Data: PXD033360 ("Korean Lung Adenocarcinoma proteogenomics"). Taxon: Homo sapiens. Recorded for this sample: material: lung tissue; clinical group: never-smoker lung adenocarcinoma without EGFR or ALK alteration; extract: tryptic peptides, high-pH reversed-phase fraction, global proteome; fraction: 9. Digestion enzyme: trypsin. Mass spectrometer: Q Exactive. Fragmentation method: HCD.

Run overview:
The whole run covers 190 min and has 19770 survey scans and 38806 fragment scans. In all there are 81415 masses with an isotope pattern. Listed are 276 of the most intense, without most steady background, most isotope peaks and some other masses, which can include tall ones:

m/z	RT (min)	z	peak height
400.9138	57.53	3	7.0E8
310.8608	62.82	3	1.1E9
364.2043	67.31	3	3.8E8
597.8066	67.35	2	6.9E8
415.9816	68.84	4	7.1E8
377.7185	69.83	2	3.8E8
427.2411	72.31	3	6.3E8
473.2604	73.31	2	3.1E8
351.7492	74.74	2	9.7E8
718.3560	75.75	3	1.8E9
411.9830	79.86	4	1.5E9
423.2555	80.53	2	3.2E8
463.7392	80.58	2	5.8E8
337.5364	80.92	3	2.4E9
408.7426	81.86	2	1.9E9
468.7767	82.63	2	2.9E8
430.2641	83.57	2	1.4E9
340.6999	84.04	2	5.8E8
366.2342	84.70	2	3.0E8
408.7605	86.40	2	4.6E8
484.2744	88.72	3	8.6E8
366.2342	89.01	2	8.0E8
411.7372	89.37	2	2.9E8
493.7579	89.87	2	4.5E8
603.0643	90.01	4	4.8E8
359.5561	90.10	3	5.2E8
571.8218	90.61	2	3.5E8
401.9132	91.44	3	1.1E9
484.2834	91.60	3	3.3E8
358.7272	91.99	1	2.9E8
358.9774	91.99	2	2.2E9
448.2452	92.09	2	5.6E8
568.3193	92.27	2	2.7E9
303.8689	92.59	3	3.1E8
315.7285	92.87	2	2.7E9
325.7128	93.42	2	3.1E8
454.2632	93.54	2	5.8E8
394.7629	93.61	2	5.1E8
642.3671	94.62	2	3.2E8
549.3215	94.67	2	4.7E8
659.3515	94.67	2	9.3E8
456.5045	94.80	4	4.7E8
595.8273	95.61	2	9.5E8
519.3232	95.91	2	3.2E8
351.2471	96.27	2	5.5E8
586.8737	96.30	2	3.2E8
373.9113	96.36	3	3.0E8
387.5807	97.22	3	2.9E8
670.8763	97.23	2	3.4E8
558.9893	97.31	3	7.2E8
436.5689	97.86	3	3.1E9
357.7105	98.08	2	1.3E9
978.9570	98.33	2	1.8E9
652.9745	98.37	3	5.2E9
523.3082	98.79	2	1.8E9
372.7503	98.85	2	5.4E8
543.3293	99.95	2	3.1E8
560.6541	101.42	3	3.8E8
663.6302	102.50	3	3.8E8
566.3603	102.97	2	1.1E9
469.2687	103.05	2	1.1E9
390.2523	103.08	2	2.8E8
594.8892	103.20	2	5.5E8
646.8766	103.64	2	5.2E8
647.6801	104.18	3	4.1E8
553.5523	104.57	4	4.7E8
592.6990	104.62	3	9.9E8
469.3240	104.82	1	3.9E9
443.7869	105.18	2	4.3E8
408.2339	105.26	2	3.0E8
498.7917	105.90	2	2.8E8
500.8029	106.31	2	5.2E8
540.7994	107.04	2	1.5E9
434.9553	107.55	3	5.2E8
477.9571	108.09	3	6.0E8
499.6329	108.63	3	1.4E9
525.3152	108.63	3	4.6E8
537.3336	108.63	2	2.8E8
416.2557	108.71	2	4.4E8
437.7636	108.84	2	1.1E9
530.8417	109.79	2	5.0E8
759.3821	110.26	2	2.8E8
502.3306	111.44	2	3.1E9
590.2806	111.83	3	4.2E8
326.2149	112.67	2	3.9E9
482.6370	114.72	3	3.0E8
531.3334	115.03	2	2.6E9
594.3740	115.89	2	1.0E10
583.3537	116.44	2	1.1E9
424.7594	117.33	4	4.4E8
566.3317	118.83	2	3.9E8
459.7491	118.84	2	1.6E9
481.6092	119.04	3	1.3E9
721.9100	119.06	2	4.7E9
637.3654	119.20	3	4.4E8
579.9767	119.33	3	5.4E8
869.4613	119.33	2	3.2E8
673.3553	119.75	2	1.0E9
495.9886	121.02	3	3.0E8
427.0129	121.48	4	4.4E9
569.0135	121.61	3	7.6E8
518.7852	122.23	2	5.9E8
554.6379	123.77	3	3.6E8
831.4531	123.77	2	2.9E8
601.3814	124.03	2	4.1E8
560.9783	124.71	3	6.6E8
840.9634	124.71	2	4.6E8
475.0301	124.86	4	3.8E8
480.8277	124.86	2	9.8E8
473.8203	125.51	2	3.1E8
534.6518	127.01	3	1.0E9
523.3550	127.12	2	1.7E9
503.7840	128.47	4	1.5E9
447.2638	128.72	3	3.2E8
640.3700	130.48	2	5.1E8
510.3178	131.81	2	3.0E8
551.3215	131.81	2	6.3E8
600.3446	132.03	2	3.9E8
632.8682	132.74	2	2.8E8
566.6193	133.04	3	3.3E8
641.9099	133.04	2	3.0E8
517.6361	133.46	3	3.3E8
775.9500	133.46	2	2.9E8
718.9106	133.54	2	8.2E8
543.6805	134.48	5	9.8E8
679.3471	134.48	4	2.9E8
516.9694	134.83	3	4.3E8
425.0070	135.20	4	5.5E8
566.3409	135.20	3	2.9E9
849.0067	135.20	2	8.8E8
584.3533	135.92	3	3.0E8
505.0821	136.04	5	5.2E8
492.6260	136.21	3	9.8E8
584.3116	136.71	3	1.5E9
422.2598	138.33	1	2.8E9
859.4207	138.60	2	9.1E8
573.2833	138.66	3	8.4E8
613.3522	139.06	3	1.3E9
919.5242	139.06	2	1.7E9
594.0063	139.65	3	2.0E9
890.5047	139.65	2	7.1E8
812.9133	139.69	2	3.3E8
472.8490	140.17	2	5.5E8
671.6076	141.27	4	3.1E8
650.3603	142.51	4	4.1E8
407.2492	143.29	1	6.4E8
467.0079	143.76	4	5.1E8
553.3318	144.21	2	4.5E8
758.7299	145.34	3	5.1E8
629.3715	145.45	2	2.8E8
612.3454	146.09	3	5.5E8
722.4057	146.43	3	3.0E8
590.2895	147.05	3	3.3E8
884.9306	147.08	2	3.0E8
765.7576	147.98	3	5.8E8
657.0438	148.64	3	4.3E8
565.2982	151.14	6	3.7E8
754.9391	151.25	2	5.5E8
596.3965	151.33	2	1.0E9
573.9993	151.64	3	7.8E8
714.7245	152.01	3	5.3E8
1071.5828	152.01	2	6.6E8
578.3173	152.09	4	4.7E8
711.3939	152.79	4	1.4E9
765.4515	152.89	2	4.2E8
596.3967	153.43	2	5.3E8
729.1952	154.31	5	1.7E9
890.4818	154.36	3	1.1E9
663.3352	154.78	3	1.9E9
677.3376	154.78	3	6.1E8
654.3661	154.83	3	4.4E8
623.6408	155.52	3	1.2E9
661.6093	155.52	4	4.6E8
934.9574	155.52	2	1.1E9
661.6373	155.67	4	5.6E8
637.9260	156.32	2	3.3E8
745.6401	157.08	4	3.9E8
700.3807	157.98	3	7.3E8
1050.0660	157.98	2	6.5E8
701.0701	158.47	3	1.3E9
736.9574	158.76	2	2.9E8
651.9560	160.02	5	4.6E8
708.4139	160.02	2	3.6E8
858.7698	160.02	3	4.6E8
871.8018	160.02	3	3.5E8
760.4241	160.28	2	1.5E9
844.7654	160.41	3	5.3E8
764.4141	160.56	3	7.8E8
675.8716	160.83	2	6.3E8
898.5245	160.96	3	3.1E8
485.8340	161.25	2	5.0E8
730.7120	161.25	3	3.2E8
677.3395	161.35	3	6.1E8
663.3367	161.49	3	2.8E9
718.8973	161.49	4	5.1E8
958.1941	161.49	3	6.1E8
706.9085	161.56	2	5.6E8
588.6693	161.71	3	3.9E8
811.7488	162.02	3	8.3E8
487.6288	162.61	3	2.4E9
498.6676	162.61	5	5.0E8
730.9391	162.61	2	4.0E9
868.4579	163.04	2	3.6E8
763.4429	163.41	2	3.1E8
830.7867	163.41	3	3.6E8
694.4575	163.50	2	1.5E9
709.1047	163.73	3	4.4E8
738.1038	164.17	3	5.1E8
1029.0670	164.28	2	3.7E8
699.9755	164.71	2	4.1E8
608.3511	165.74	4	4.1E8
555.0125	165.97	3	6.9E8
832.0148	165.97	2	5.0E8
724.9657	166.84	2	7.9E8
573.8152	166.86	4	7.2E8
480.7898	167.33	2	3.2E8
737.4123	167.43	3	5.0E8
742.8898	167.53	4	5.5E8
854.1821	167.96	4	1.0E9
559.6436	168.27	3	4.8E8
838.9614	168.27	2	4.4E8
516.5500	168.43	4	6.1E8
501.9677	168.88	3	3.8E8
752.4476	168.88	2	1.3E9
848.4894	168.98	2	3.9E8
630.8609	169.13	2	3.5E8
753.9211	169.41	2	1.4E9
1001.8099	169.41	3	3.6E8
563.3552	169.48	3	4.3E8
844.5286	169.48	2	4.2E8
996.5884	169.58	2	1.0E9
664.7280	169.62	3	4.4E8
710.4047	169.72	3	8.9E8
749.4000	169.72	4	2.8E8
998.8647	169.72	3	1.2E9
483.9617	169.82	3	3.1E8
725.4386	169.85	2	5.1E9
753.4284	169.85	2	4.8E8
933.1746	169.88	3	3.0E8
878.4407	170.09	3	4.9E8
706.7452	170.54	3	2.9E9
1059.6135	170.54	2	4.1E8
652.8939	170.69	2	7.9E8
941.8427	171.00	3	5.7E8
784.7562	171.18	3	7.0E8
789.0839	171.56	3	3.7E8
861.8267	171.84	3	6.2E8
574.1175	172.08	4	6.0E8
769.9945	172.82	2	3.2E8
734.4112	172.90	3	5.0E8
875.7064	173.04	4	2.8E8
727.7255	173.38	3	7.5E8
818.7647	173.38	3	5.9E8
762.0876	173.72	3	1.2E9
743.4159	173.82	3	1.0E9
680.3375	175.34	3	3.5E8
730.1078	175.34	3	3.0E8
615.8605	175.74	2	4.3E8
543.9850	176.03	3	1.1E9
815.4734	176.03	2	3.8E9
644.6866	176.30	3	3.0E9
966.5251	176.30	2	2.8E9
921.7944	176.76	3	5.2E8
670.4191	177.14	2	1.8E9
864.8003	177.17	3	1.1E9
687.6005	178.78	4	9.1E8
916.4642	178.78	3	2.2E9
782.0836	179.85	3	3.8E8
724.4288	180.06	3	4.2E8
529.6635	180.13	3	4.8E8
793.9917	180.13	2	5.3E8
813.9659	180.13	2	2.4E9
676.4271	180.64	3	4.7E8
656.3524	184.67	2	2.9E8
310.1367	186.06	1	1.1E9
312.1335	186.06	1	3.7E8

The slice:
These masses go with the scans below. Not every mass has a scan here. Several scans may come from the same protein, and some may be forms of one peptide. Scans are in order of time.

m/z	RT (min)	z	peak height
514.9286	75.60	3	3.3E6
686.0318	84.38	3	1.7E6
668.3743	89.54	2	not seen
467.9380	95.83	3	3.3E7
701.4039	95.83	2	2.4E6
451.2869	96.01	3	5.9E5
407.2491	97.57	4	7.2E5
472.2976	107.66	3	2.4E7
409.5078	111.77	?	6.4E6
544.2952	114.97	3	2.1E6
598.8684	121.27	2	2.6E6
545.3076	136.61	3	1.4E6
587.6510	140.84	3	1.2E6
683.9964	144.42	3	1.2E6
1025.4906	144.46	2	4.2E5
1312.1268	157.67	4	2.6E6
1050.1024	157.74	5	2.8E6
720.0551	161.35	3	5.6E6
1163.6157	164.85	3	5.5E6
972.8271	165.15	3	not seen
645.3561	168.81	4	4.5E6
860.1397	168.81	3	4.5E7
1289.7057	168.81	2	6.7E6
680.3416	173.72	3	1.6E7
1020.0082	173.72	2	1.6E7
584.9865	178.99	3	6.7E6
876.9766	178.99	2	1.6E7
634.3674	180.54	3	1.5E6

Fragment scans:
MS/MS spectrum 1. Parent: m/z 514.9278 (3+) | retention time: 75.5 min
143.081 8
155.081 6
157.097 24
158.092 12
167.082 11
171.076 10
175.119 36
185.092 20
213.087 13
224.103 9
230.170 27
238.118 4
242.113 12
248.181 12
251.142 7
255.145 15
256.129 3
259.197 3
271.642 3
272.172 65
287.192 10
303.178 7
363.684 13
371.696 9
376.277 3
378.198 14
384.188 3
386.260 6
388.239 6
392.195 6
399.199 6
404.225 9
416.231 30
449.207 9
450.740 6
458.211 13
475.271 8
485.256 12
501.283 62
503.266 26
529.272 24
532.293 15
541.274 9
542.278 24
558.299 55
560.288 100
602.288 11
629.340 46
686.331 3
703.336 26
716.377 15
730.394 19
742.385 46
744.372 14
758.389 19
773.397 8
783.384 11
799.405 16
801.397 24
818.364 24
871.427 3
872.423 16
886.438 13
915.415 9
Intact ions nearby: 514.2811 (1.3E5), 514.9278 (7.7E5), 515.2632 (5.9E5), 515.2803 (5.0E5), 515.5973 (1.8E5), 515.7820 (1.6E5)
Ion assignments: 175.12 = y1 +R, 303.18 = y3 +GA, 404.23 = y4 +T, 501.28 = y5 +P, 251.14 = y5++, 558.30 = y6 +G, 629.34 = y7 +A, 742.39 = y8 +P(ox), 371.70 = y8++, 799.41 = y9 +G, 886.44 = y10 +S, 287.19 = b1 +(tmt)-G, 416.23 = b2 +E, 503.27 = b3 +S, 560.29 = b4 +G, 744.37 = b6 +PS, 801.40 = b7 +G, 158.09 = y1-NH3, 541.27 = y6-NH3, 485.26 = b3-H2O, 542.28 = b4-H2O, 783.38 = b7-H2O, 259.20 = a1, 388.24 = a2, 475.27 = a3, 532.29 = a4, 716.38 = a6, 773.40 = a7, 143.08 = int(GP(ox)-CO), 155.08 = int(GP), 157.10 = int(PS-CO), 167.08 = int(PS-H2O), 171.08 = int(GP(ox)), 185.09 = int(PS), 224.10 = int(SGP-H2O), 238.12 = int(GPT-H2O), 242.11 = int(SGP), 256.13 = int(GPT), 230.17 = cleaved tag
Peptide matches: {"(tmt)-GESGPSGP(ox)AGPTGAR": "strong, 90%"}

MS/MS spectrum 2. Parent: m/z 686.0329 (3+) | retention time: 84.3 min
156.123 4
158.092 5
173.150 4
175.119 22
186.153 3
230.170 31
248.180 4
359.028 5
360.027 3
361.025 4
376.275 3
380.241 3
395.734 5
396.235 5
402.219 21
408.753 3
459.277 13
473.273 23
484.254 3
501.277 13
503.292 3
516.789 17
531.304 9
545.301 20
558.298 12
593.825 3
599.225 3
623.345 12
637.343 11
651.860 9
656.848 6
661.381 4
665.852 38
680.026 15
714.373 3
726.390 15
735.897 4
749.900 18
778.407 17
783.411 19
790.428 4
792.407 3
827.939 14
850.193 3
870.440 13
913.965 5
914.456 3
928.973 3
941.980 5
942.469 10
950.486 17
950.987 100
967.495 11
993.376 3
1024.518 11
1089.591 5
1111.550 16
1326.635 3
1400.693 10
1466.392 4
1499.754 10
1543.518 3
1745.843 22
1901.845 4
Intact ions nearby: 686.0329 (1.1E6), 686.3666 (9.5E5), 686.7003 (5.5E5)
Against scan 1, the neutral mass is about 513.32 Da heavier. Recurring here: scan 1's y1, y5 and y6.
Ion assignments: 175.12 = y1 +R, 501.28 = y5, 558.30 = y6 +G, 726.39 = y8 +PA, 783.41 = y9 +G, 870.44 = y10 +S, 967.50 = y11 +P, 484.25 = y11++, 1024.52 = y12 +G, 1111.55 = y13 +S, 827.94 = y16++ +K(tmt)GE, 402.22 = b2 +(tmt)-GD, 380.24 = b3++ +K(tmt), 408.75 = b4++ +G, 473.27 = b5++ +E, 516.79 = b6++ +S, 1089.59 = b7 +G, 545.30 = b7++, 593.83 = b8++ +P, 637.34 = b9++ +S, 665.85 = b10++ +G, 714.37 = b11++ +P, 749.90 = b12++ +A, 778.41 = b13++ +G, 158.09 = y1-NH3, 656.85 = b10-H2O++, 680.03 = prec-H2O+++, 230.17 = cleaved tag
Peptide matches: {"(tmt)-GDK(tmt)GESGPSGPAGPTGAR": "very strong, 99%"}

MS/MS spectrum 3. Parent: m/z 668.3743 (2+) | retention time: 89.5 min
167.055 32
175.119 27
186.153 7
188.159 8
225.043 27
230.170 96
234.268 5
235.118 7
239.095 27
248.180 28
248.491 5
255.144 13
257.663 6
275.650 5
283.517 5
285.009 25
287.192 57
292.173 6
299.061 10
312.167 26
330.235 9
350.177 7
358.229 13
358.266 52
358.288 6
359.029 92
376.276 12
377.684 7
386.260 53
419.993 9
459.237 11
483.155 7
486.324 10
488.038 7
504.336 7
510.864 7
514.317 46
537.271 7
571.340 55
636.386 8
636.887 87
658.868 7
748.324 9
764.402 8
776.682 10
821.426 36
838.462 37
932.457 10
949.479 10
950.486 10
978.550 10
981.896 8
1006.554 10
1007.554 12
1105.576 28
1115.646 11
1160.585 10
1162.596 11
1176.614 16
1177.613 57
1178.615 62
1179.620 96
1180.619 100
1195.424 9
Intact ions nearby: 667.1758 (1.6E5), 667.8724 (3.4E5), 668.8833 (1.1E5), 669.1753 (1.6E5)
Ion assignments: 376.28 = y1 +K(tmt), 504.34 = y2 +Q, 950.49 = y6, 287.19 = b1 +(tmt)-G, 386.26 = b2 +V, 514.32 = b3 +Q, 571.34 = b4 +G, 358.27 = a2, 486.32 = a3, 230.17 = cleaved tag
Peptide matches: {"(tmt)-GVQGNM(ox)QK(tmt)": "moderate, 65%"}

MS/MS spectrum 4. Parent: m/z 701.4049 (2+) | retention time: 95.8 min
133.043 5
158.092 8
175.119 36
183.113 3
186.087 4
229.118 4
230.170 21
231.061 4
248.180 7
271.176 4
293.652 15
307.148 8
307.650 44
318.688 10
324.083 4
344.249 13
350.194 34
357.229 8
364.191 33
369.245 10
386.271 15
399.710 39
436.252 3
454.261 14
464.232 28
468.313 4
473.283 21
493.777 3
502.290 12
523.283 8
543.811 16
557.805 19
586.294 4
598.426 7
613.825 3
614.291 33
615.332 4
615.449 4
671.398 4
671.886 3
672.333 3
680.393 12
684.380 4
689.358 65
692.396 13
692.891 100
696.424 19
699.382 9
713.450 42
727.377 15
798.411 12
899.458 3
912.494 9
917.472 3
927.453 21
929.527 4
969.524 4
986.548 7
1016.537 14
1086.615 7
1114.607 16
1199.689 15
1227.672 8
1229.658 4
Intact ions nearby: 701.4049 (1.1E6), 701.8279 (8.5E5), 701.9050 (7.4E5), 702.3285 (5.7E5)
Ion assignments: 175.12 = y1 +R, 473.28 = y4 +GQL, 689.36 = y6 +SE, 917.47 = y8 +LD, 1016.54 = y9 +V, 386.27 = b1 +(tmt)-R, 598.43 = b3 +VL, 713.45 = b4 +D, 929.53 = b6 +SE, 986.55 = b7 +G, 493.78 = b7++, 1114.61 = b8 +Q, 557.81 = b8++, 158.09 = y1-NH3, 271.18 = y2-NH3, 672.33 = y6-NH3, 899.46 = y8-H2O, 468.31 = b2-NH3, 696.42 = b4-NH3, 912.49 = b6-NH3, 969.52 = b7-NH3, 1086.62 = a8, 692.40 = prec-H2O++, 692.89 = prec-NH3++, 186.09 = int(GQ), 229.12 = int(LD), 230.17 = cleaved tag
Peptide matches: {"(tmt)-RVLDSEGQLR": "very strong, 99%"}

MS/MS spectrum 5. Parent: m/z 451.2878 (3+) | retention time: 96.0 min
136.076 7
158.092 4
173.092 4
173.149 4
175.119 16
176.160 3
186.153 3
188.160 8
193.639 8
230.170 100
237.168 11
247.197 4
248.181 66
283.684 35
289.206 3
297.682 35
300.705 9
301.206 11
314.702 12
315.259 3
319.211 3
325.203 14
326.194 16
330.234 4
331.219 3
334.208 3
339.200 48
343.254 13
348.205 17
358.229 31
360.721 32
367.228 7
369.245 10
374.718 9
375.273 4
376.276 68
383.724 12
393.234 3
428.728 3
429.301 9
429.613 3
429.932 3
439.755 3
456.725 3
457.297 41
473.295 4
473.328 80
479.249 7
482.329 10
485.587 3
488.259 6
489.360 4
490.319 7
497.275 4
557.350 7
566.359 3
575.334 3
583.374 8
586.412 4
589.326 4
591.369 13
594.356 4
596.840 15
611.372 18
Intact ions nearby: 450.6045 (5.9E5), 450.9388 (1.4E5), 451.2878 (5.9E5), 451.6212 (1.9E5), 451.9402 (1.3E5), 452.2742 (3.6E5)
Ion assignments: 376.28 = y1 +K(tmt), 473.33 = y2 +P, 237.17 = y2++, 586.41 = y3 +L, 358.23 = b1 +(tmt)-Q, 457.30 = b2 +V, 594.36 = b3 +H, 297.68 = b3++, 348.21 = b4++ +T, 383.72 = b5++ +A, 339.20 = b4-H2O++, 374.72 = b5-H2O++, 330.23 = a1, 429.30 = a2, 566.36 = a3, 173.09 = int(TA), 230.17 = cleaved tag
Peptide matches: {"(tmt)-QVHTALPK(tmt)": "very strong, 99%"}

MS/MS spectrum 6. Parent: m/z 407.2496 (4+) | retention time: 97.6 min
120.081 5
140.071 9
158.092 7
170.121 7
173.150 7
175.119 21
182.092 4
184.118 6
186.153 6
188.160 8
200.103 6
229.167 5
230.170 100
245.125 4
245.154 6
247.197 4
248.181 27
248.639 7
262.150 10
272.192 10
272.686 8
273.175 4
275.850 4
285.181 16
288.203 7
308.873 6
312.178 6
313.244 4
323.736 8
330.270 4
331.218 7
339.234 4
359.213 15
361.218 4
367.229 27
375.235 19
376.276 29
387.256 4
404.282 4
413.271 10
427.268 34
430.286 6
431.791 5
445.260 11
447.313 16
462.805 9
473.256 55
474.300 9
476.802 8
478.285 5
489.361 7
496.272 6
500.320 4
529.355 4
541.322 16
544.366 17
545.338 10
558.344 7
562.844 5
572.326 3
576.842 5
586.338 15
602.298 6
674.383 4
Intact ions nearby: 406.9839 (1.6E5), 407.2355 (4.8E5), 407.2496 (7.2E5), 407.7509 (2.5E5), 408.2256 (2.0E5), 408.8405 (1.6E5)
Ion assignments: 175.12 = y1 +R, 262.15 = y2 +S, 375.24 = y3 +L, 474.30 = y4 +V, 545.34 = y5 +A, 273.18 = y5++, 674.38 = y6 +E, 367.23 = b1 +(tmt)-H, 184.12 = b1++, 496.27 = b2 +E, 248.64 = b2++, 427.27 = b3++ +K(tmt), 285.18 = b3+++, 476.80 = b4++ +V, 541.32 = b5++ +E, 361.22 = b5+++, 576.84 = b6++ +A, 158.09 = y1-NH3, 245.13 = y2-NH3, 339.23 = a1, 230.17 = cleaved tag
Peptide matches: {"(tmt)-HEK(tmt)VEAVLSR": "very strong, 99%"}

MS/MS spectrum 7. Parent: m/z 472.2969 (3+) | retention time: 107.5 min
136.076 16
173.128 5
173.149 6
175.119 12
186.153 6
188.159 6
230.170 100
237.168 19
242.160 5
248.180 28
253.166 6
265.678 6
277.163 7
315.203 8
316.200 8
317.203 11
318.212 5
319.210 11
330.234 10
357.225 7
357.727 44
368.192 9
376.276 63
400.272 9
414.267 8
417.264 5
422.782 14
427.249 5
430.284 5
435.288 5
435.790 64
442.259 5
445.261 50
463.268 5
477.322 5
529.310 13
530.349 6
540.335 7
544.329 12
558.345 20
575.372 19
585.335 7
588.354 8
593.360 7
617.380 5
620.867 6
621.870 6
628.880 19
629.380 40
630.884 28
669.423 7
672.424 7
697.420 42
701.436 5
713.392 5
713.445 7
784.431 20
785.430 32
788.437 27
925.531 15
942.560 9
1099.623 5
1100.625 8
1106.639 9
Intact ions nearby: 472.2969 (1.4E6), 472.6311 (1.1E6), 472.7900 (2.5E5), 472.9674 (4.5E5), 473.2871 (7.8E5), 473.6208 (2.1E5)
Ion assignments: 376.28 = y1 +K(tmt), 237.17 = y2++ +P, 588.35 = y3 +D, 701.44 = y4 +L, 445.26 = b2 +(tmt)-QS, 558.35 = b3 +L, 357.73 = b4++ +R, 414.27 = b5++ +L, 942.56 = b6 +D, 427.25 = b2-H2O, 540.34 = b3-H2O, 697.42 = b4-NH3, 925.53 = b6-NH3, 463.27 = b6-NH3++, 330.23 = a1, 417.26 = a2, 530.35 = a3, 357.23 = int(SLR), 230.17 = cleaved tag
Peptide matches: {"(tmt)-QSLRLDPK(tmt)": "very strong, 98%"}

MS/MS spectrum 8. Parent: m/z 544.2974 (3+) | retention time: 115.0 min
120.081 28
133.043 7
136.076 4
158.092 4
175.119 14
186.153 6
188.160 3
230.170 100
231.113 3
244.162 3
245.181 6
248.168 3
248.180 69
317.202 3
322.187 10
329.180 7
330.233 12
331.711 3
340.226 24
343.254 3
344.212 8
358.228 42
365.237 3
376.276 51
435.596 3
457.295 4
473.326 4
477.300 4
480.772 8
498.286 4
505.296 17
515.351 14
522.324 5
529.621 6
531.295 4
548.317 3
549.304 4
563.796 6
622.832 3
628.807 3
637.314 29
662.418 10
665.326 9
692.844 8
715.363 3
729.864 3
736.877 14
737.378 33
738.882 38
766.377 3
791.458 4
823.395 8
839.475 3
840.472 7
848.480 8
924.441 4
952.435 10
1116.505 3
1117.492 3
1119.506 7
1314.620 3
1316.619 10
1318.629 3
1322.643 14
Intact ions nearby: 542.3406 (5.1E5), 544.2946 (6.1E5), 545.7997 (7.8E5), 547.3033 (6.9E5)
Ion assignments: 376.28 = y1 +K(tmt), 340.23 = y3++ +FR, 563.80 = y7++, 358.23 = b1 +(tmt)-Q, 505.30 = b2 +F, 665.33 = b3 +C(cam), 766.38 = b4 +T, 823.40 = b5 +G, 952.44 = b6 +E, 515.35 = y2-NH3, 662.42 = y3-NH3, 331.71 = y3-NH3++, 791.46 = y4-NH3, 848.48 = y5-NH3, 330.23 = a1, 477.30 = a2, 924.44 = a6, 120.08 = imm. F, 133.04 = imm. C(cam), 230.17 = cleaved tag
Peptide matches: {"(tmt)-QFC(cam)TGEFRK(tmt)": "very strong, 99%"}

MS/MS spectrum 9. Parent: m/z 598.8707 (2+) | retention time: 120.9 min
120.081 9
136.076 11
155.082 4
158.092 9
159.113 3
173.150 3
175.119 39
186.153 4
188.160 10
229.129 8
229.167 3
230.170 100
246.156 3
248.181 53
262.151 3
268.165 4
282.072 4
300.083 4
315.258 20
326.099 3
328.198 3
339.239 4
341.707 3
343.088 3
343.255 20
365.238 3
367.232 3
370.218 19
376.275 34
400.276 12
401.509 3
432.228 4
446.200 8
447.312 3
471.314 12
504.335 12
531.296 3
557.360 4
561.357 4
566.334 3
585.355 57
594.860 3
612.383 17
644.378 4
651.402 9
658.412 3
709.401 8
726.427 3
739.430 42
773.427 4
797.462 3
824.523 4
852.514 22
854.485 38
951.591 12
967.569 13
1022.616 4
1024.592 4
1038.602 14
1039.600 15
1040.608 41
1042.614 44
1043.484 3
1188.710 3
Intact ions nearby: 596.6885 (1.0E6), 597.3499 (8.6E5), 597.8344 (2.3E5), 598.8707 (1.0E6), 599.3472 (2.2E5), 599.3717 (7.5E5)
Ion assignments: 175.12 = y1 +R, 246.16 = y2 +A, 612.38 = y6, 726.43 = y7 +N, 797.46 = y8 +A, 854.49 = y9 +G, 343.26 = b1 +(tmt)-L, 400.28 = b2 +G, 471.31 = b3 +A, 585.36 = b4 +N, 739.43 = b6 +PG, 852.51 = b7 +L, 951.59 = b8 +V, 1022.62 = b9 +A, 158.09 = y1-NH3, 229.13 = y2-NH3, 328.20 = y3-NH3, 709.40 = y7-NH3, 315.26 = a1, 557.36 = a4, 824.52 = a7, 155.08 = int(PG), 268.17 = int(PGL), 367.23 = int(PGLV), 230.17 = cleaved tag
Peptide matches: {"(tmt)-LGANPGLVAR": "very strong, 99%"}

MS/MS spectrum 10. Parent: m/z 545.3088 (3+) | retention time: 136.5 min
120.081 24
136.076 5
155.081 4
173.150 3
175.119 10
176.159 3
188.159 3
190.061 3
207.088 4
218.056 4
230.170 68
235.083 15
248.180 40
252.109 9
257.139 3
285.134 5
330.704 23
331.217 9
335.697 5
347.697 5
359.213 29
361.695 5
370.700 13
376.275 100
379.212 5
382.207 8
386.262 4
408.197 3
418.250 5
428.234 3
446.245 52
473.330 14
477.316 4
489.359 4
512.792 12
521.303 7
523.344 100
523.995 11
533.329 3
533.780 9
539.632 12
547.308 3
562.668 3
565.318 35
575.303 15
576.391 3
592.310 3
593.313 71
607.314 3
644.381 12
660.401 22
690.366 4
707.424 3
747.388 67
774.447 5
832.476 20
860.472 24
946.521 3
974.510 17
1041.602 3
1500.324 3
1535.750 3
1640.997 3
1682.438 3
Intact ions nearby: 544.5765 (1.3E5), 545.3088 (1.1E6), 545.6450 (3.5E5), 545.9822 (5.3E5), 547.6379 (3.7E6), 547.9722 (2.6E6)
Ion assignments: 376.28 = y1 +K(tmt), 523.34 = y2 +F, 660.40 = y3 +H, 330.70 = y3++, 774.45 = y4 +N, 1041.60 = y7 +PGL, 521.30 = y7++, 359.21 = b1 +(tmt)-E, 446.25 = b2 +S, 593.31 = b3 +F, 690.37 = b4 +P, 747.39 = b5 +G, 860.47 = b6 +L, 974.51 = b7 +N, 379.21 = y4-NH3++, 512.79 = y7-NH3++, 428.23 = b2-H2O, 575.30 = b3-H2O, 331.22 = a1, 418.25 = a2, 565.32 = a3, 832.48 = a6, 946.52 = a7, 539.63 = prec-NH3+++, 155.08 = int(PG), 252.11 = int(NH), 257.14 = int(HF-CO), 285.13 = int(HF), 382.21 = int(PGLN), 120.08 = imm. F, 230.17 = cleaved tag
Peptide matches: {"(tmt)-ESFPGLNHFK(tmt)": "very strong, 99%"}

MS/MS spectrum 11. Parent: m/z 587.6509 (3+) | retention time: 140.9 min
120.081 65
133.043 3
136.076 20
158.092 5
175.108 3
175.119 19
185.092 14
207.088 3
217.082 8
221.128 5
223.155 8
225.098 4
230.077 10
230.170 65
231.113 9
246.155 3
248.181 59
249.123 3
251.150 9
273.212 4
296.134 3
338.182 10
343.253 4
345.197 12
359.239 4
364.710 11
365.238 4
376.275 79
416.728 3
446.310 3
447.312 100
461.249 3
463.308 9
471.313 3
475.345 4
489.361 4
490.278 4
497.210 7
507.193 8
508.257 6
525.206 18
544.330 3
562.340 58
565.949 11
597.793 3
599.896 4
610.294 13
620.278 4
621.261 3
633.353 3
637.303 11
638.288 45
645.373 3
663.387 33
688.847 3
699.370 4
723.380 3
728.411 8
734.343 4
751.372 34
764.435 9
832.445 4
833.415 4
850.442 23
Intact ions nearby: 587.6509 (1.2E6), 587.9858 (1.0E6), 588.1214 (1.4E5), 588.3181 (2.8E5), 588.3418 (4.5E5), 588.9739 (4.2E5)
Ion assignments: 376.28 = y1 +K(tmt), 447.31 = y2 +A, 562.34 = y3 +D, 663.39 = y4 +T, 764.44 = y5 +T, 230.08 = b2 +ND, 525.21 = b5 +ASH, 638.29 = b6 +L, 751.37 = b7 +L, 850.44 = b8 +V, 544.33 = y3-H2O, 645.37 = y4-H2O, 507.19 = b5-H2O, 620.28 = b6-H2O, 621.26 = b6-NH3, 734.34 = b7-NH3, 833.42 = b8-NH3, 497.21 = a5, 610.29 = a6, 723.38 = a7, 207.09 = int(SH-H2O), 217.08 = int(TD), 221.13 = int(FT-CO), 223.16 = int(HL-CO), 225.10 = int(SH), 231.11 = int(FT-H2O), 249.12 = int(FT), 251.15 = int(HL), 296.13 = int(ASH), 338.18 = int(SHL), 120.08 = imm. F, 230.17 = cleaved tag
Peptide matches: {"NDASHLLVFTTDAK(tmt)": "very strong, 99%"}

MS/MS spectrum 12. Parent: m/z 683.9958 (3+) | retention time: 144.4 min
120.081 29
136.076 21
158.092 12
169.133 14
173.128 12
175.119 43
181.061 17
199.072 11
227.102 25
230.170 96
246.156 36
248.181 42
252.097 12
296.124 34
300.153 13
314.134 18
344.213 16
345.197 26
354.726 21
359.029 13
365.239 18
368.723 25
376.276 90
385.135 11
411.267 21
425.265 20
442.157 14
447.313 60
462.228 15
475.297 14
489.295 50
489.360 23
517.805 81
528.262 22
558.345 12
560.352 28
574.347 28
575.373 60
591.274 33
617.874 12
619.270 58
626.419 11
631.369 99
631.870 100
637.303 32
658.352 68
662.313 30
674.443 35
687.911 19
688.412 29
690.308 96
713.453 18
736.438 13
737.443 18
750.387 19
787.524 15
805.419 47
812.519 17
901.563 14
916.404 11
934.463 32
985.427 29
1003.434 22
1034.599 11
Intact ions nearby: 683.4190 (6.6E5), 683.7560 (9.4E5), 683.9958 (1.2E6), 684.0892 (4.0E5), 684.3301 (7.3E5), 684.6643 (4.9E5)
Ion assignments: 175.12 = y1 +R, 246.16 = y2 +A, 462.23 = y4 +SE, 658.35 = y6 +PV, 805.42 = y7 +F, 934.46 = y8 +E, 345.20 = b1 +(tmt)-D, 619.27 = b3 +NC(cam), 690.31 = b4 +A, 916.40 = b6 +PE, 1003.43 = b7 +S, 158.09 = y1-NH3, 985.43 = b7-H2O, 591.27 = a3, 662.31 = a4, 296.12 = int(PES-H2O), 314.13 = int(PES), 120.08 = imm. F, 230.17 = cleaved tag
Peptide matches: {"(tmt)-DNC(cam)APESIEFPVSEAR": "very strong, 99%"}

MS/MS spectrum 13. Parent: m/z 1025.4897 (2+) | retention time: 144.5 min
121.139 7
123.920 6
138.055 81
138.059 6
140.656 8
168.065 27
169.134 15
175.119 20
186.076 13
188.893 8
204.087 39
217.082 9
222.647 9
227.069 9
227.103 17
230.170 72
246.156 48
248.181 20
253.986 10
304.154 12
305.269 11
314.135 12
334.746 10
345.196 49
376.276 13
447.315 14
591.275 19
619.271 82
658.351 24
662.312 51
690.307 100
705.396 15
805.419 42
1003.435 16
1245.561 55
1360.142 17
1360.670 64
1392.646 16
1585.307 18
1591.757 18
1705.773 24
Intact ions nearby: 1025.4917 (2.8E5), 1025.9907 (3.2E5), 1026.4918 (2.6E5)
Same neutral mass as scan 12, in a different charge state and at about the same time. Shared peaks include scan 12's b1, b3, b4, b7, y1, y2, y6 and y7.
Ion assignments: 175.12 = y1 +R, 246.16 = y2 +A, 658.35 = y6, 805.42 = y7 +F, 1360.67 = y12, 1705.77 = y15 +NC(cam)A, 345.20 = b1 +(tmt)-D, 619.27 = b3 +NC(cam), 690.31 = b4 +A, 1003.44 = b7 +PES, 1245.56 = b9 +IE, 591.28 = a3, 662.31 = a4, 217.08 = int(ES), 227.10 = int(PE), 314.14 = int(PES), 230.17 = cleaved tag
Peptide matches: {"(tmt)-DNC(cam)APESIEFPVSEAR": "very strong, 99%"}

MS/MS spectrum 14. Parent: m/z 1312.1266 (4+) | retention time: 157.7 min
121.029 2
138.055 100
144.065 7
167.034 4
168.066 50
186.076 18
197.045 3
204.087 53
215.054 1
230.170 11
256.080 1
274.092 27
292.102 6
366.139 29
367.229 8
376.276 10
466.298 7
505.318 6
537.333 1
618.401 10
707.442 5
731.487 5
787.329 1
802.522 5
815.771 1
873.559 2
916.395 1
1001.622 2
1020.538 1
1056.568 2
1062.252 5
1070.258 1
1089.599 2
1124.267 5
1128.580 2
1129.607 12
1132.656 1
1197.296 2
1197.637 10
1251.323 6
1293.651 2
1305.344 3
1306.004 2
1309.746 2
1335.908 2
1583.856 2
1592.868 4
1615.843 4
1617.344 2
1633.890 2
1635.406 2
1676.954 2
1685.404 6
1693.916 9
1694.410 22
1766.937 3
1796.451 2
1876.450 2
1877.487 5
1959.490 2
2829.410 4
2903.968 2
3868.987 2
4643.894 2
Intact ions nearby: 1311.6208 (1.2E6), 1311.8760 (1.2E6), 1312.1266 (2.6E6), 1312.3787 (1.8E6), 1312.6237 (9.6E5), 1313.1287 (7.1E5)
Ion assignments: 376.28 = y1 +K(tmt), 505.32 = y2 +E, 618.40 = y3 +L, 731.49 = y4 +L, 802.52 = y5 +A, 873.56 = y6 +A, 1001.62 = y7 +Q, 1132.66 = y8 +M, 367.23 = b1 +(tmt)-H, 466.30 = b2 +V, 537.33 = b3 +A, 707.44 = b5 +GL, 138.06 = HexNAc fragment, 144.07 = HexNAc fragment, 168.07 = HexNAc-2H2O, 186.08 = HexNAc-H2O, 204.09 = HexNAc, 274.09 = NeuAc-H2O, 292.10 = NeuAc, 366.14 = HexHexNAc, 1129.61 = Y1+++, 1197.30 = Y2+++, 1251.32 = Y3+++, 1305.34 = Y4+++, 1693.92 = Y1++, 1766.94 = Y1+Fuc++, 230.17 = cleaved tag, 1197.64 = Y2+++ isotope, 1694.41 = Y1++ isotope
Peptide matches: {"(tmt)-HVAGLWAGLRETN(HexNAc4Hex5Fuc1NeuAc1)TTSQMQAALLEK(tmt) via the M+2 peak": "strong, 90%"}

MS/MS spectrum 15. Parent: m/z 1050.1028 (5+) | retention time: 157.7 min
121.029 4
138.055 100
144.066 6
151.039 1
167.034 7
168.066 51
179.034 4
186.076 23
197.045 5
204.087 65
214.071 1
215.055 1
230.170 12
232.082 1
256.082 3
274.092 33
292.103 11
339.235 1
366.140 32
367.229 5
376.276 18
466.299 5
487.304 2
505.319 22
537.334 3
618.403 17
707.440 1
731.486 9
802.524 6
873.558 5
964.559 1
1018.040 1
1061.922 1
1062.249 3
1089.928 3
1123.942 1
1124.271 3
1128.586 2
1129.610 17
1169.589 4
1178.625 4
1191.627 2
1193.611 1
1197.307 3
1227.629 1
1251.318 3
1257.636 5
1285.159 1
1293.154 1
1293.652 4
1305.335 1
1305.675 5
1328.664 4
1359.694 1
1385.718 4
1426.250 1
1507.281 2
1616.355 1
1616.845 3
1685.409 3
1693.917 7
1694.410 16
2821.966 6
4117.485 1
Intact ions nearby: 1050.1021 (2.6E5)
Ion assignments: 376.28 = y1 +K(tmt), 505.32 = y2 +E, 618.40 = y3 +L, 731.49 = y4 +L, 802.52 = y5 +A, 873.56 = y6 +A, 367.23 = b1 +(tmt)-H, 466.30 = b2 +V, 537.33 = b3 +A, 707.44 = b5 +GL, 964.56 = b7 +WA, 487.30 = y2-H2O, 1018.04 = b17-NH3++, 339.24 = a1, 138.06 = HexNAc fragment, 144.07 = HexNAc fragment, 168.07 = HexNAc-2H2O, 186.08 = HexNAc-H2O, 204.09 = HexNAc, 366.14 = HexHexNAc, 1061.92 = Y0+++, 1129.61 = Y1+++, 1197.31 = Y2+++, 1251.32 = Y3+++, 1305.34 = Y4+++, 1693.92 = Y1++, 230.17 = cleaved tag, 1062.25 = Y0+++ isotope, 1305.68 = Y4+++ isotope, 1694.41 = Y1++ isotope
Peptide matches: {"(tmt)-HVAGLWAGLRETNTTSQMQAALLEK(tmt) carrying about 2061 Da of N-glycan of unsettled composition, taking the precursor as the M+2 isotope peak": "strong, 90%"}

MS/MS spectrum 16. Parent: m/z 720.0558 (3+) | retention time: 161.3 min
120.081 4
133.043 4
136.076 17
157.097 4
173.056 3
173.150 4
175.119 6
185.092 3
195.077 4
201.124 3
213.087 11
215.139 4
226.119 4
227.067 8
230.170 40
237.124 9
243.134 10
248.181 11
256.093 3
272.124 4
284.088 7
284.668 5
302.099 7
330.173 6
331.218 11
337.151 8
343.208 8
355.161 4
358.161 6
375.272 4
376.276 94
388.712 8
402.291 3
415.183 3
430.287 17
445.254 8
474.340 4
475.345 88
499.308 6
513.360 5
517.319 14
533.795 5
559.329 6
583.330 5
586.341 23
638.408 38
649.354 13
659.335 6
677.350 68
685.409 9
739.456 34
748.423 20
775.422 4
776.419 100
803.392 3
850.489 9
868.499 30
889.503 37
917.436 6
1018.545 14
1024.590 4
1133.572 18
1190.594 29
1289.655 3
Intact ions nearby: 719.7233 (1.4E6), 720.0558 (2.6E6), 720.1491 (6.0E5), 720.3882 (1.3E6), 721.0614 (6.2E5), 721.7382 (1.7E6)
Ion assignments: 376.28 = y1 +K(tmt), 475.35 = y2 +V, 638.41 = y3 +Y, 739.46 = y4 +T, 868.50 = y5 +E, 1024.59 = y7 +GV, 331.22 = b1 +(tmt)-T, 430.29 = b2 +V, 517.32 = b3 +S, 677.35 = b4 +C(cam), 776.42 = b5 +V, 889.50 = b6 +L, 1018.55 = b7 +E, 1133.57 = b8 +D, 1190.59 = b9 +G, 1289.66 = b10 +V, 850.49 = y5-H2O, 499.31 = b3-H2O, 659.34 = b4-H2O, 402.29 = a2, 649.35 = a4, 748.42 = a5, 157.10 = int(GV), 173.06 = int(DG), 215.14 = int(LE-CO), 243.13 = int(LE), 272.12 = int(DGV), 284.09 = int(EDG-H2O), 302.10 = int(EDG), 358.16 = int(LED), 415.18 = int(LEDG), 133.04 = imm. C(cam), 136.08 = imm. Y, 230.17 = cleaved tag
Peptide matches: {"(tmt)-TVSC(cam)VLEDGVETYVK(tmt) via the M+1 peak": "very strong, 99%"}

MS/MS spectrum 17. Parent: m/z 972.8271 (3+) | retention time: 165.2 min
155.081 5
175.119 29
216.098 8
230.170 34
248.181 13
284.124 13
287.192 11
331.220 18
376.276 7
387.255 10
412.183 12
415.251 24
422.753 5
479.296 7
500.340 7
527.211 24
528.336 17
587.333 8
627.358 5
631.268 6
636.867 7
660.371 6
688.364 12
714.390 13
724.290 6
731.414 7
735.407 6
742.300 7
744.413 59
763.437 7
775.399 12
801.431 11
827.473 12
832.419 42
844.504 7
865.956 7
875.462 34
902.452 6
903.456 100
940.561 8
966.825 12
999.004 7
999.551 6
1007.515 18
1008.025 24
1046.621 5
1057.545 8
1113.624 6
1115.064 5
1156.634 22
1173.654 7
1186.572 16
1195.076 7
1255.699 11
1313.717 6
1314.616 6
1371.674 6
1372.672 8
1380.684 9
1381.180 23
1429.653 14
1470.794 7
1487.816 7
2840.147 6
Ion assignments: 175.12 = y1 +R, 331.22 = y2 +R, 731.41 = y6, 844.50 = y7 +L, 422.75 = y7++, 479.30 = y8++ +I, 1173.65 = y10 +SE, 587.33 = y10++, 636.87 = y11++ +V, 1487.82 = y13 +SQ, 744.41 = y13++, 865.96 = y15++ +QD, 1007.52 = y18++ +PGE, 1115.06 = y21++ +SGA, 1195.08 = y22++ +C(cam), 287.19 = b1 +(tmt)-G, 415.25 = b2 +Q, 528.34 = b3 +L, 688.36 = b4 +C(cam), 775.40 = b5 +S, 832.42 = b6 +G, 903.46 = b7 +A, 1186.57 = b10 +PGE, 1429.65 = b12 +QD, 1371.67 = b24++, 627.36 = y5-NH3, 714.39 = y6-NH3, 827.47 = y7-NH3, 940.56 = y8-NH3, 1156.63 = y10-NH3, 1255.70 = y11-NH3, 1470.79 = y13-NH3, 735.41 = y13-H2O++, 999.00 = y18-NH3++, 387.26 = a2, 500.34 = a3, 660.37 = a4, 875.46 = a7, 966.83 = prec-H2O+++, 155.08 = int(PG), 216.10 = int(SQ), 284.12 = int(PGE), 412.18 = int(PGEQ), 527.21 = int(PGEQD), 230.17 = cleaved tag, 1008.03 = y18++ isotope
Peptide matches: {"(tmt)-GQLC(cam)SGAPGEQDSQVSEILSALERR": "very strong, 99%"}

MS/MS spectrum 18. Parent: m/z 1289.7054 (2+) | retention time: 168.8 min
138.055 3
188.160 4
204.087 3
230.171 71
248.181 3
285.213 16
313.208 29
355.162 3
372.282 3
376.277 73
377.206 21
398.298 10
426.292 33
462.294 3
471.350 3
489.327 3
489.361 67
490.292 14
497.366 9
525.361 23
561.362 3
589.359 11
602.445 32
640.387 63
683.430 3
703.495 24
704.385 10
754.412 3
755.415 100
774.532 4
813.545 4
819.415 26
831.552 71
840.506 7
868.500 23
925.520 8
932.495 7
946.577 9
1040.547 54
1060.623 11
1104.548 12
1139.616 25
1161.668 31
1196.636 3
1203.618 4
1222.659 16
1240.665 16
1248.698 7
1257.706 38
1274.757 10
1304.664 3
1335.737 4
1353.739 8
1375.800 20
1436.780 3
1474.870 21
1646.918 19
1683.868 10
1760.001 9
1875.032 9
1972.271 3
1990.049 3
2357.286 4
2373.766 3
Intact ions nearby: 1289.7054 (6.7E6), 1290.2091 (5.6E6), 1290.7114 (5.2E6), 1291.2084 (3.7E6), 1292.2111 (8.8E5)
Ion assignments: 376.28 = y1 +K(tmt), 489.36 = y2 +L, 602.45 = y3 +I, 703.50 = y4 +T, 774.53 = y5 +A, 831.55 = y6 +G, 946.58 = y7 +D, 1060.62 = y8 +N, 1161.67 = y9 +T, 1274.76 = y10 +I, 1375.80 = y11 +T, 1474.87 = y12 +V, 1646.92 = y14 +GD, 1760.00 = y15 +I, 1875.03 = y16 +D, 1990.05 = y17 +D, 377.21 = b1 +(tmt)-M(ox), 490.29 = b2 +L, 589.36 = b3 +V, 704.39 = b4 +D, 819.42 = b5 +D, 932.50 = b6 +I, 1104.55 = b8 +GD, 1203.62 = b9 +V, 1304.66 = b10 +T, 471.35 = y2-H2O, 813.55 = y6-H2O, 426.29 = b2-CH4SO, 525.36 = b3-CH4SO, 640.39 = b4-CH4SO, 755.42 = b5-CH4SO, 868.50 = b6-CH4SO, 925.52 = b7-CH4SO, 1040.55 = b8-CH4SO, 1139.62 = b9-CH4SO, 1240.67 = b10-CH4SO, 1683.87 = b14-CH4SO, 462.29 = a2, 561.36 = a3, 1257.71 = prec-CH4SO++, 230.17 = cleaved tag
Peptide matches: {"(tmt)-M(ox)LVDDIGDVTITNDGATILK(tmt)": "very strong, 99%"}

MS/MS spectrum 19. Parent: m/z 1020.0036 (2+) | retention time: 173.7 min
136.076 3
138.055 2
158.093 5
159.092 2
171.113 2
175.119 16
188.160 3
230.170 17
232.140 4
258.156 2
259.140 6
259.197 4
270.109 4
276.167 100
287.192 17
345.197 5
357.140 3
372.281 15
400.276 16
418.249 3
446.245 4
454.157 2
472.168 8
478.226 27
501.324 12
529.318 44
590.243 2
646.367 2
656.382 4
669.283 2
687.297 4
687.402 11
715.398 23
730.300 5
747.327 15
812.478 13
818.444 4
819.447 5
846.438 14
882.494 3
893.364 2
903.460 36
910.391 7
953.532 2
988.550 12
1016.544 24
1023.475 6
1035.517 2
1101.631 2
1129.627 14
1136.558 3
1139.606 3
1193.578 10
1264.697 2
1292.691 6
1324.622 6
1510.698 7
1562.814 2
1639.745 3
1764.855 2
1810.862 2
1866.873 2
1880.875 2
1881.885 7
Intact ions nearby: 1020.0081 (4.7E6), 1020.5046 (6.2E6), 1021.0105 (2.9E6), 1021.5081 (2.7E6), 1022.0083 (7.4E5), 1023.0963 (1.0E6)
Ion assignments: 175.12 = y1 +R, 276.17 = y2 +T, 478.23 = y4 +SD, 747.33 = y7 +PGD, 910.39 = y8 +Y, 1023.48 = y9 +I, 1136.56 = y10 +I, 1193.58 = y11 +G, 1324.62 = y12 +M, 1510.70 = y13 +W, 1639.75 = y14 +E, 287.19 = b1 +(tmt)-G, 400.28 = b2 +L, 529.32 = b3 +E, 715.40 = b4 +W, 846.44 = b5 +M, 903.46 = b6 +G, 1016.54 = b7 +I, 1129.63 = b8 +I, 1292.69 = b9 +Y, 158.09 = y1-NH3, 258.16 = y2-H2O, 259.14 = y2-NH3, 730.30 = y7-NH3, 893.36 = y8-NH3, 259.20 = a1, 372.28 = a2, 501.32 = a3, 687.40 = a4, 818.44 = a5, 988.55 = a7, 1101.63 = a8, 1264.70 = a9, 171.11 = int(GI), 270.11 = int(PGD), 357.14 = int(PGDS), 472.17 = int(PGDSD), 136.08 = imm. Y, 159.09 = imm. W, 230.17 = cleaved tag
Peptide matches: {"(tmt)-GLEWMGIIYPGDSDTR": "strong, 90%"}

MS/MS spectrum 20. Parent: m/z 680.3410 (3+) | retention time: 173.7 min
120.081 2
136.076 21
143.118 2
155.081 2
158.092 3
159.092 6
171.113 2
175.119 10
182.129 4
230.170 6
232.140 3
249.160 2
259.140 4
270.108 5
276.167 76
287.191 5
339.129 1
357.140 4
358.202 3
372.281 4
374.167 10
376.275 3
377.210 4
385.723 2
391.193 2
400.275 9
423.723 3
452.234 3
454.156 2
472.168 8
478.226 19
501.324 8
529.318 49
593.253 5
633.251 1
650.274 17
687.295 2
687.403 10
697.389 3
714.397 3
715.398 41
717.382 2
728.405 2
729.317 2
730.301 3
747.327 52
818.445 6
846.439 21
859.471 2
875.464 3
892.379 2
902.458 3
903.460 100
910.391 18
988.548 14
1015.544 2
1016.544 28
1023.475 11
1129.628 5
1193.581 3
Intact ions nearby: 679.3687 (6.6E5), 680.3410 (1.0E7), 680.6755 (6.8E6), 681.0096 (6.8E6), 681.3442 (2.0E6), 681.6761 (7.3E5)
The same neutral mass as scan 19, in a different charge state and at about the same time. Recurring here: that scan's b8, y1, y2, y4, y7, y8, y9 and y11.
Ion assignments: 175.12 = y1 +R, 276.17 = y2 +T, 391.19 = y3 +D, 478.23 = y4 +S, 593.25 = y5 +D, 650.27 = y6 +G, 747.33 = y7 +P, 374.17 = y7++, 910.39 = y8 +Y, 1023.48 = y9 +I, 1193.58 = y11 +GI, 287.19 = b1 +(tmt)-G, 400.28 = b2 +L, 529.32 = b3 +E, 715.40 = b4 +W, 846.44 = b5 +M, 903.46 = b6 +G, 1016.54 = b7 +I, 1129.63 = b8 +I, 158.09 = y1-NH3, 259.14 = y2-NH3, 633.25 = y6-NH3, 729.32 = y7-H2O, 730.30 = y7-NH3, 892.38 = y8-H2O, 697.39 = b4-H2O, 372.28 = a2, 501.32 = a3, 687.40 = a4, 818.45 = a5, 875.46 = a6, 988.55 = a7, 143.12 = int(GI-CO), 155.08 = int(PG), 171.11 = int(GI), 270.11 = int(PGD), 357.14 = int(PGDS), 472.17 = int(PGDSD), 136.08 = imm. Y, 159.09 = imm. W, 230.17 = cleaved tag
Peptide matches: {"(tmt)-GLEWMGIIYPGDSDTR": "very strong, 99%"}

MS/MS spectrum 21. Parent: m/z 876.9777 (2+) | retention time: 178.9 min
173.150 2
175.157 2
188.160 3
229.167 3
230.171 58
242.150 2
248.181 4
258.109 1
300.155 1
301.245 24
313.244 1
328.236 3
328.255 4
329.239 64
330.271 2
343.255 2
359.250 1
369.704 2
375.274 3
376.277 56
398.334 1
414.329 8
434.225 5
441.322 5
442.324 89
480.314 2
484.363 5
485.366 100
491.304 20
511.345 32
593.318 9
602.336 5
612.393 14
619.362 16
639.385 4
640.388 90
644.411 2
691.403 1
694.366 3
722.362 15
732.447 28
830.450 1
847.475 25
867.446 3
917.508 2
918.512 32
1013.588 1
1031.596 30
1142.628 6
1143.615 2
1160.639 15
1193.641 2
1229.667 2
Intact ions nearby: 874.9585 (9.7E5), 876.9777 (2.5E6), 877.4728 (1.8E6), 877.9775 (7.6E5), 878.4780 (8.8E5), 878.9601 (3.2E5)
Ion assignments: 376.28 = y1 +K(tmt), 491.30 = y2 +D, 619.36 = y3 +Q, 732.45 = y4 +L, 847.48 = y5 +D, 918.51 = y6 +A, 1031.60 = y7 +L, 1160.64 = y8 +E, 329.24 = b1 +(tmt)-V, 442.32 = b2 +L, 593.32 = b3 +C(triox), 722.36 = b4 +E, 359.25 = y1-NH3, 602.34 = y3-NH3, 830.45 = y5-NH3, 1013.59 = y7-H2O, 1142.63 = y8-H2O, 1143.62 = y8-NH3, 301.25 = a1, 414.33 = a2, 694.37 = a4, 242.15 = int(LQ), 300.16 = int(LAD), 230.17 = cleaved tag
Peptide matches: {"(tmt)-VLC(triox)ELADLQDK(tmt)": "strong, 90%"}

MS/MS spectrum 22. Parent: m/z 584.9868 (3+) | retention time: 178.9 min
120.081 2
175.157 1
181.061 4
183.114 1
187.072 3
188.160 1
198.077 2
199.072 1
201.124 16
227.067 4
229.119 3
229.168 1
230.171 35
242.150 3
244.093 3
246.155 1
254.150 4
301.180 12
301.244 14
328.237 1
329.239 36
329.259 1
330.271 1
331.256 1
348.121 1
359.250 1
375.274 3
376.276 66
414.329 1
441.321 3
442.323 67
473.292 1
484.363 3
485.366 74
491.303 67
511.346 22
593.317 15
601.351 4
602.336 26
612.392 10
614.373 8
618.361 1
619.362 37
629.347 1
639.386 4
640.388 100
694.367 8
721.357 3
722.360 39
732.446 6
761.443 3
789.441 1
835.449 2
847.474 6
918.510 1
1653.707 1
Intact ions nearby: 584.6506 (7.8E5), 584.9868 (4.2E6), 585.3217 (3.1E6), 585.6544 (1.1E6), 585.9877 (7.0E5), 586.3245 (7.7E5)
Same neutral mass as scan 21, in a different charge state and at about the same time. Shared peaks include that scan's b3, b4, y1, y2, y3, y4, y5 and y6.
Ion assignments: 376.28 = y1 +K(tmt), 491.30 = y2 +D, 246.16 = y2++, 619.36 = y3 +Q, 732.45 = y4 +L, 847.47 = y5 +D, 918.51 = y6 +A, 329.24 = b1 +(tmt)-V, 442.32 = b2 +L, 593.32 = b3 +C(triox), 722.36 = b4 +E, 835.45 = b5 +L, 359.25 = y1-NH3, 473.29 = y2-H2O, 601.35 = y3-H2O, 602.34 = y3-NH3, 301.18 = y3-H2O++, 301.24 = a1, 414.33 = a2, 694.37 = a4, 187.07 = int(AD), 201.12 = int(DL-CO), 229.12 = int(DL), 242.15 = int(LQ), 244.09 = int(QD), 230.17 = cleaved tag
Peptide matches: {"(tmt)-VLC(triox)ELADLQDK(tmt)": "strong, 90%"}

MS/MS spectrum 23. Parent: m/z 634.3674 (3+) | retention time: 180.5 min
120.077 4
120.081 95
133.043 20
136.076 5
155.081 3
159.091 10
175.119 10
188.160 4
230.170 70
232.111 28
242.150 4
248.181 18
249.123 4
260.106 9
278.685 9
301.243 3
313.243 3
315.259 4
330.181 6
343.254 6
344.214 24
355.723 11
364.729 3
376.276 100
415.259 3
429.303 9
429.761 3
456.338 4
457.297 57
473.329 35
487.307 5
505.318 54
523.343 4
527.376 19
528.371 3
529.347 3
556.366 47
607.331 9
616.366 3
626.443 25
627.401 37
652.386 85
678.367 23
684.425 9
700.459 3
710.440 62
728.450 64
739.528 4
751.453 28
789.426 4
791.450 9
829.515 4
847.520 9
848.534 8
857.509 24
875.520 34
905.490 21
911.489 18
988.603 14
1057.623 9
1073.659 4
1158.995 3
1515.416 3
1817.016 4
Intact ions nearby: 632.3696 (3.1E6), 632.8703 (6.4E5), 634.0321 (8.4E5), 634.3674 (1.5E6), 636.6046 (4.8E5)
Ion assignments: 376.28 = y1 +K(tmt), 505.32 = y2 +E, 652.39 = y3 +F, 751.45 = y4 +V, 911.49 = y5 +C(cam), 344.21 = b1 +(tmt)-N, 457.30 = b2 +L, 556.37 = b3 +V, 627.40 = b4 +A, 728.45 = b5 +T, 875.52 = b6 +F, 988.60 = b7 +I, 487.31 = y2-H2O, 710.44 = b5-H2O, 857.51 = b6-H2O, 429.30 = a2, 528.37 = a3, 700.46 = a5, 847.52 = a6, 232.11 = int(C(cam)V-CO), 249.12 = int(TF), 260.11 = int(C(cam)V), 120.08 = imm. F, 133.04 = imm. C(cam), 230.17 = cleaved tag
Peptide matches: {"(tmt)-NLVATFIC(cam)VFEK(tmt) via the M+2 peak": "very strong, 99%"}

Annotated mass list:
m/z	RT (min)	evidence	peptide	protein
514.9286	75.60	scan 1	(tmt)-GESGPSGP(ox)AGPTGAR	COL1A1
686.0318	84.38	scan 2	(tmt)-GDK(tmt)GESGPSGPAGPTGAR	COL1A1
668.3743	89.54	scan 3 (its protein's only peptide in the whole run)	(tmt)-GVQGNM(ox)QK(tmt) (uncertain)	RTN3, if the peptide is right (rests on one peptide)
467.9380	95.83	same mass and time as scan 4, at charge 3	(tmt)-RVLDSEGQLR	EMILIN1
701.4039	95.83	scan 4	(tmt)-RVLDSEGQLR	EMILIN1
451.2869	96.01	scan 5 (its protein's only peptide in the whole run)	(tmt)-QVHTALPK(tmt)	BTBD8 (rests on one peptide)
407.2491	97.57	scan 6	(tmt)-HEK(tmt)VEAVLSR	EMILIN1
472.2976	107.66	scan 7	(tmt)-QSLRLDPK(tmt)	TECR
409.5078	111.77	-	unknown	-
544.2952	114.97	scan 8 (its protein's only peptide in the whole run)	(tmt)-QFC(cam)TGEFRK(tmt)	PPIH (rests on one peptide)
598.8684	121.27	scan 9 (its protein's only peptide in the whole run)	(tmt)-LGANPGLVAR	LBP (rests on one peptide)
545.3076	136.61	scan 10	(tmt)-ESFPGLNHFK(tmt)	FMO3
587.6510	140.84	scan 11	NDASHLLVFTTDAK(tmt)	ITGB3
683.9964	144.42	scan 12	(tmt)-DNC(cam)APESIEFPVSEAR	ITGB3
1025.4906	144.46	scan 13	(tmt)-DNC(cam)APESIEFPVSEAR	ITGB3
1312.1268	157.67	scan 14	(tmt)-HVAGLWAGLRETN(HexNAc4Hex5Fuc1NeuAc1)TTSQMQAALLEK(tmt) via the M+2 peak	EMILIN1
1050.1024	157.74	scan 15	(tmt)-HVAGLWAGLRETNTTSQMQAALLEK(tmt) carrying about 2061 Da of N-glycan of unsettled composition, taking the precursor as the M+2 isotope peak	EMILIN1
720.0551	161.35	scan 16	(tmt)-TVSC(cam)VLEDGVETYVK(tmt) via the M+1 peak	EMILIN1
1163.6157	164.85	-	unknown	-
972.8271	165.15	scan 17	(tmt)-GQLC(cam)SGAPGEQDSQVSEILSALERR	EMILIN1
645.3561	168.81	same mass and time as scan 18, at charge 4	(tmt)-M(ox)LVDDIGDVTITNDGATILK(tmt)	TCP1
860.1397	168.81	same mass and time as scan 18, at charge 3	(tmt)-M(ox)LVDDIGDVTITNDGATILK(tmt)	TCP1
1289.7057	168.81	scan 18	(tmt)-M(ox)LVDDIGDVTITNDGATILK(tmt)	TCP1
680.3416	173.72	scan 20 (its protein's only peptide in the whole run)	(tmt)-GLEWMGIIYPGDSDTR	IGHV5-51 (rests on one peptide)
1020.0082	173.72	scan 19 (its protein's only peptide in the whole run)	(tmt)-GLEWMGIIYPGDSDTR	IGHV5-51 (rests on one peptide)
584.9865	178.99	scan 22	(tmt)-VLC(triox)ELADLQDK(tmt)	TCP1
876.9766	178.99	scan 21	(tmt)-VLC(triox)ELADLQDK(tmt)	TCP1
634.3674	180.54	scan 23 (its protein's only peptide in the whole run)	(tmt)-NLVATFIC(cam)VFEK(tmt) via the M+2 peak	PCF11 (rests on one peptide)

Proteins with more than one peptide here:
- Scans 1 and 2: 2 peptides of Collagen alpha-1(I) chain (COL1A1, P02452). These scans cover residues 779-796 of its 1464 residues.
- Scans 4, 6, 14, 15, 16 and 17: 5 peptides of EMILIN-1 (EMILIN1, Q9Y6C2). These scans cover residues 67-81, 479-512, 754-778 and 926-935 of its 1016 residues.
- Scans 11, 12 and 13: 2 peptides of Integrin beta-3 (ITGB3, P05106). These scans cover residues 73-88 and 266-279 of its 788 residues.
- Scans 18, 21 and 22: 2 peptides of T-complex protein 1 subunit alpha (TCP1, P17987). These scans cover residues 44-63 and 74-84 of its 556 residues.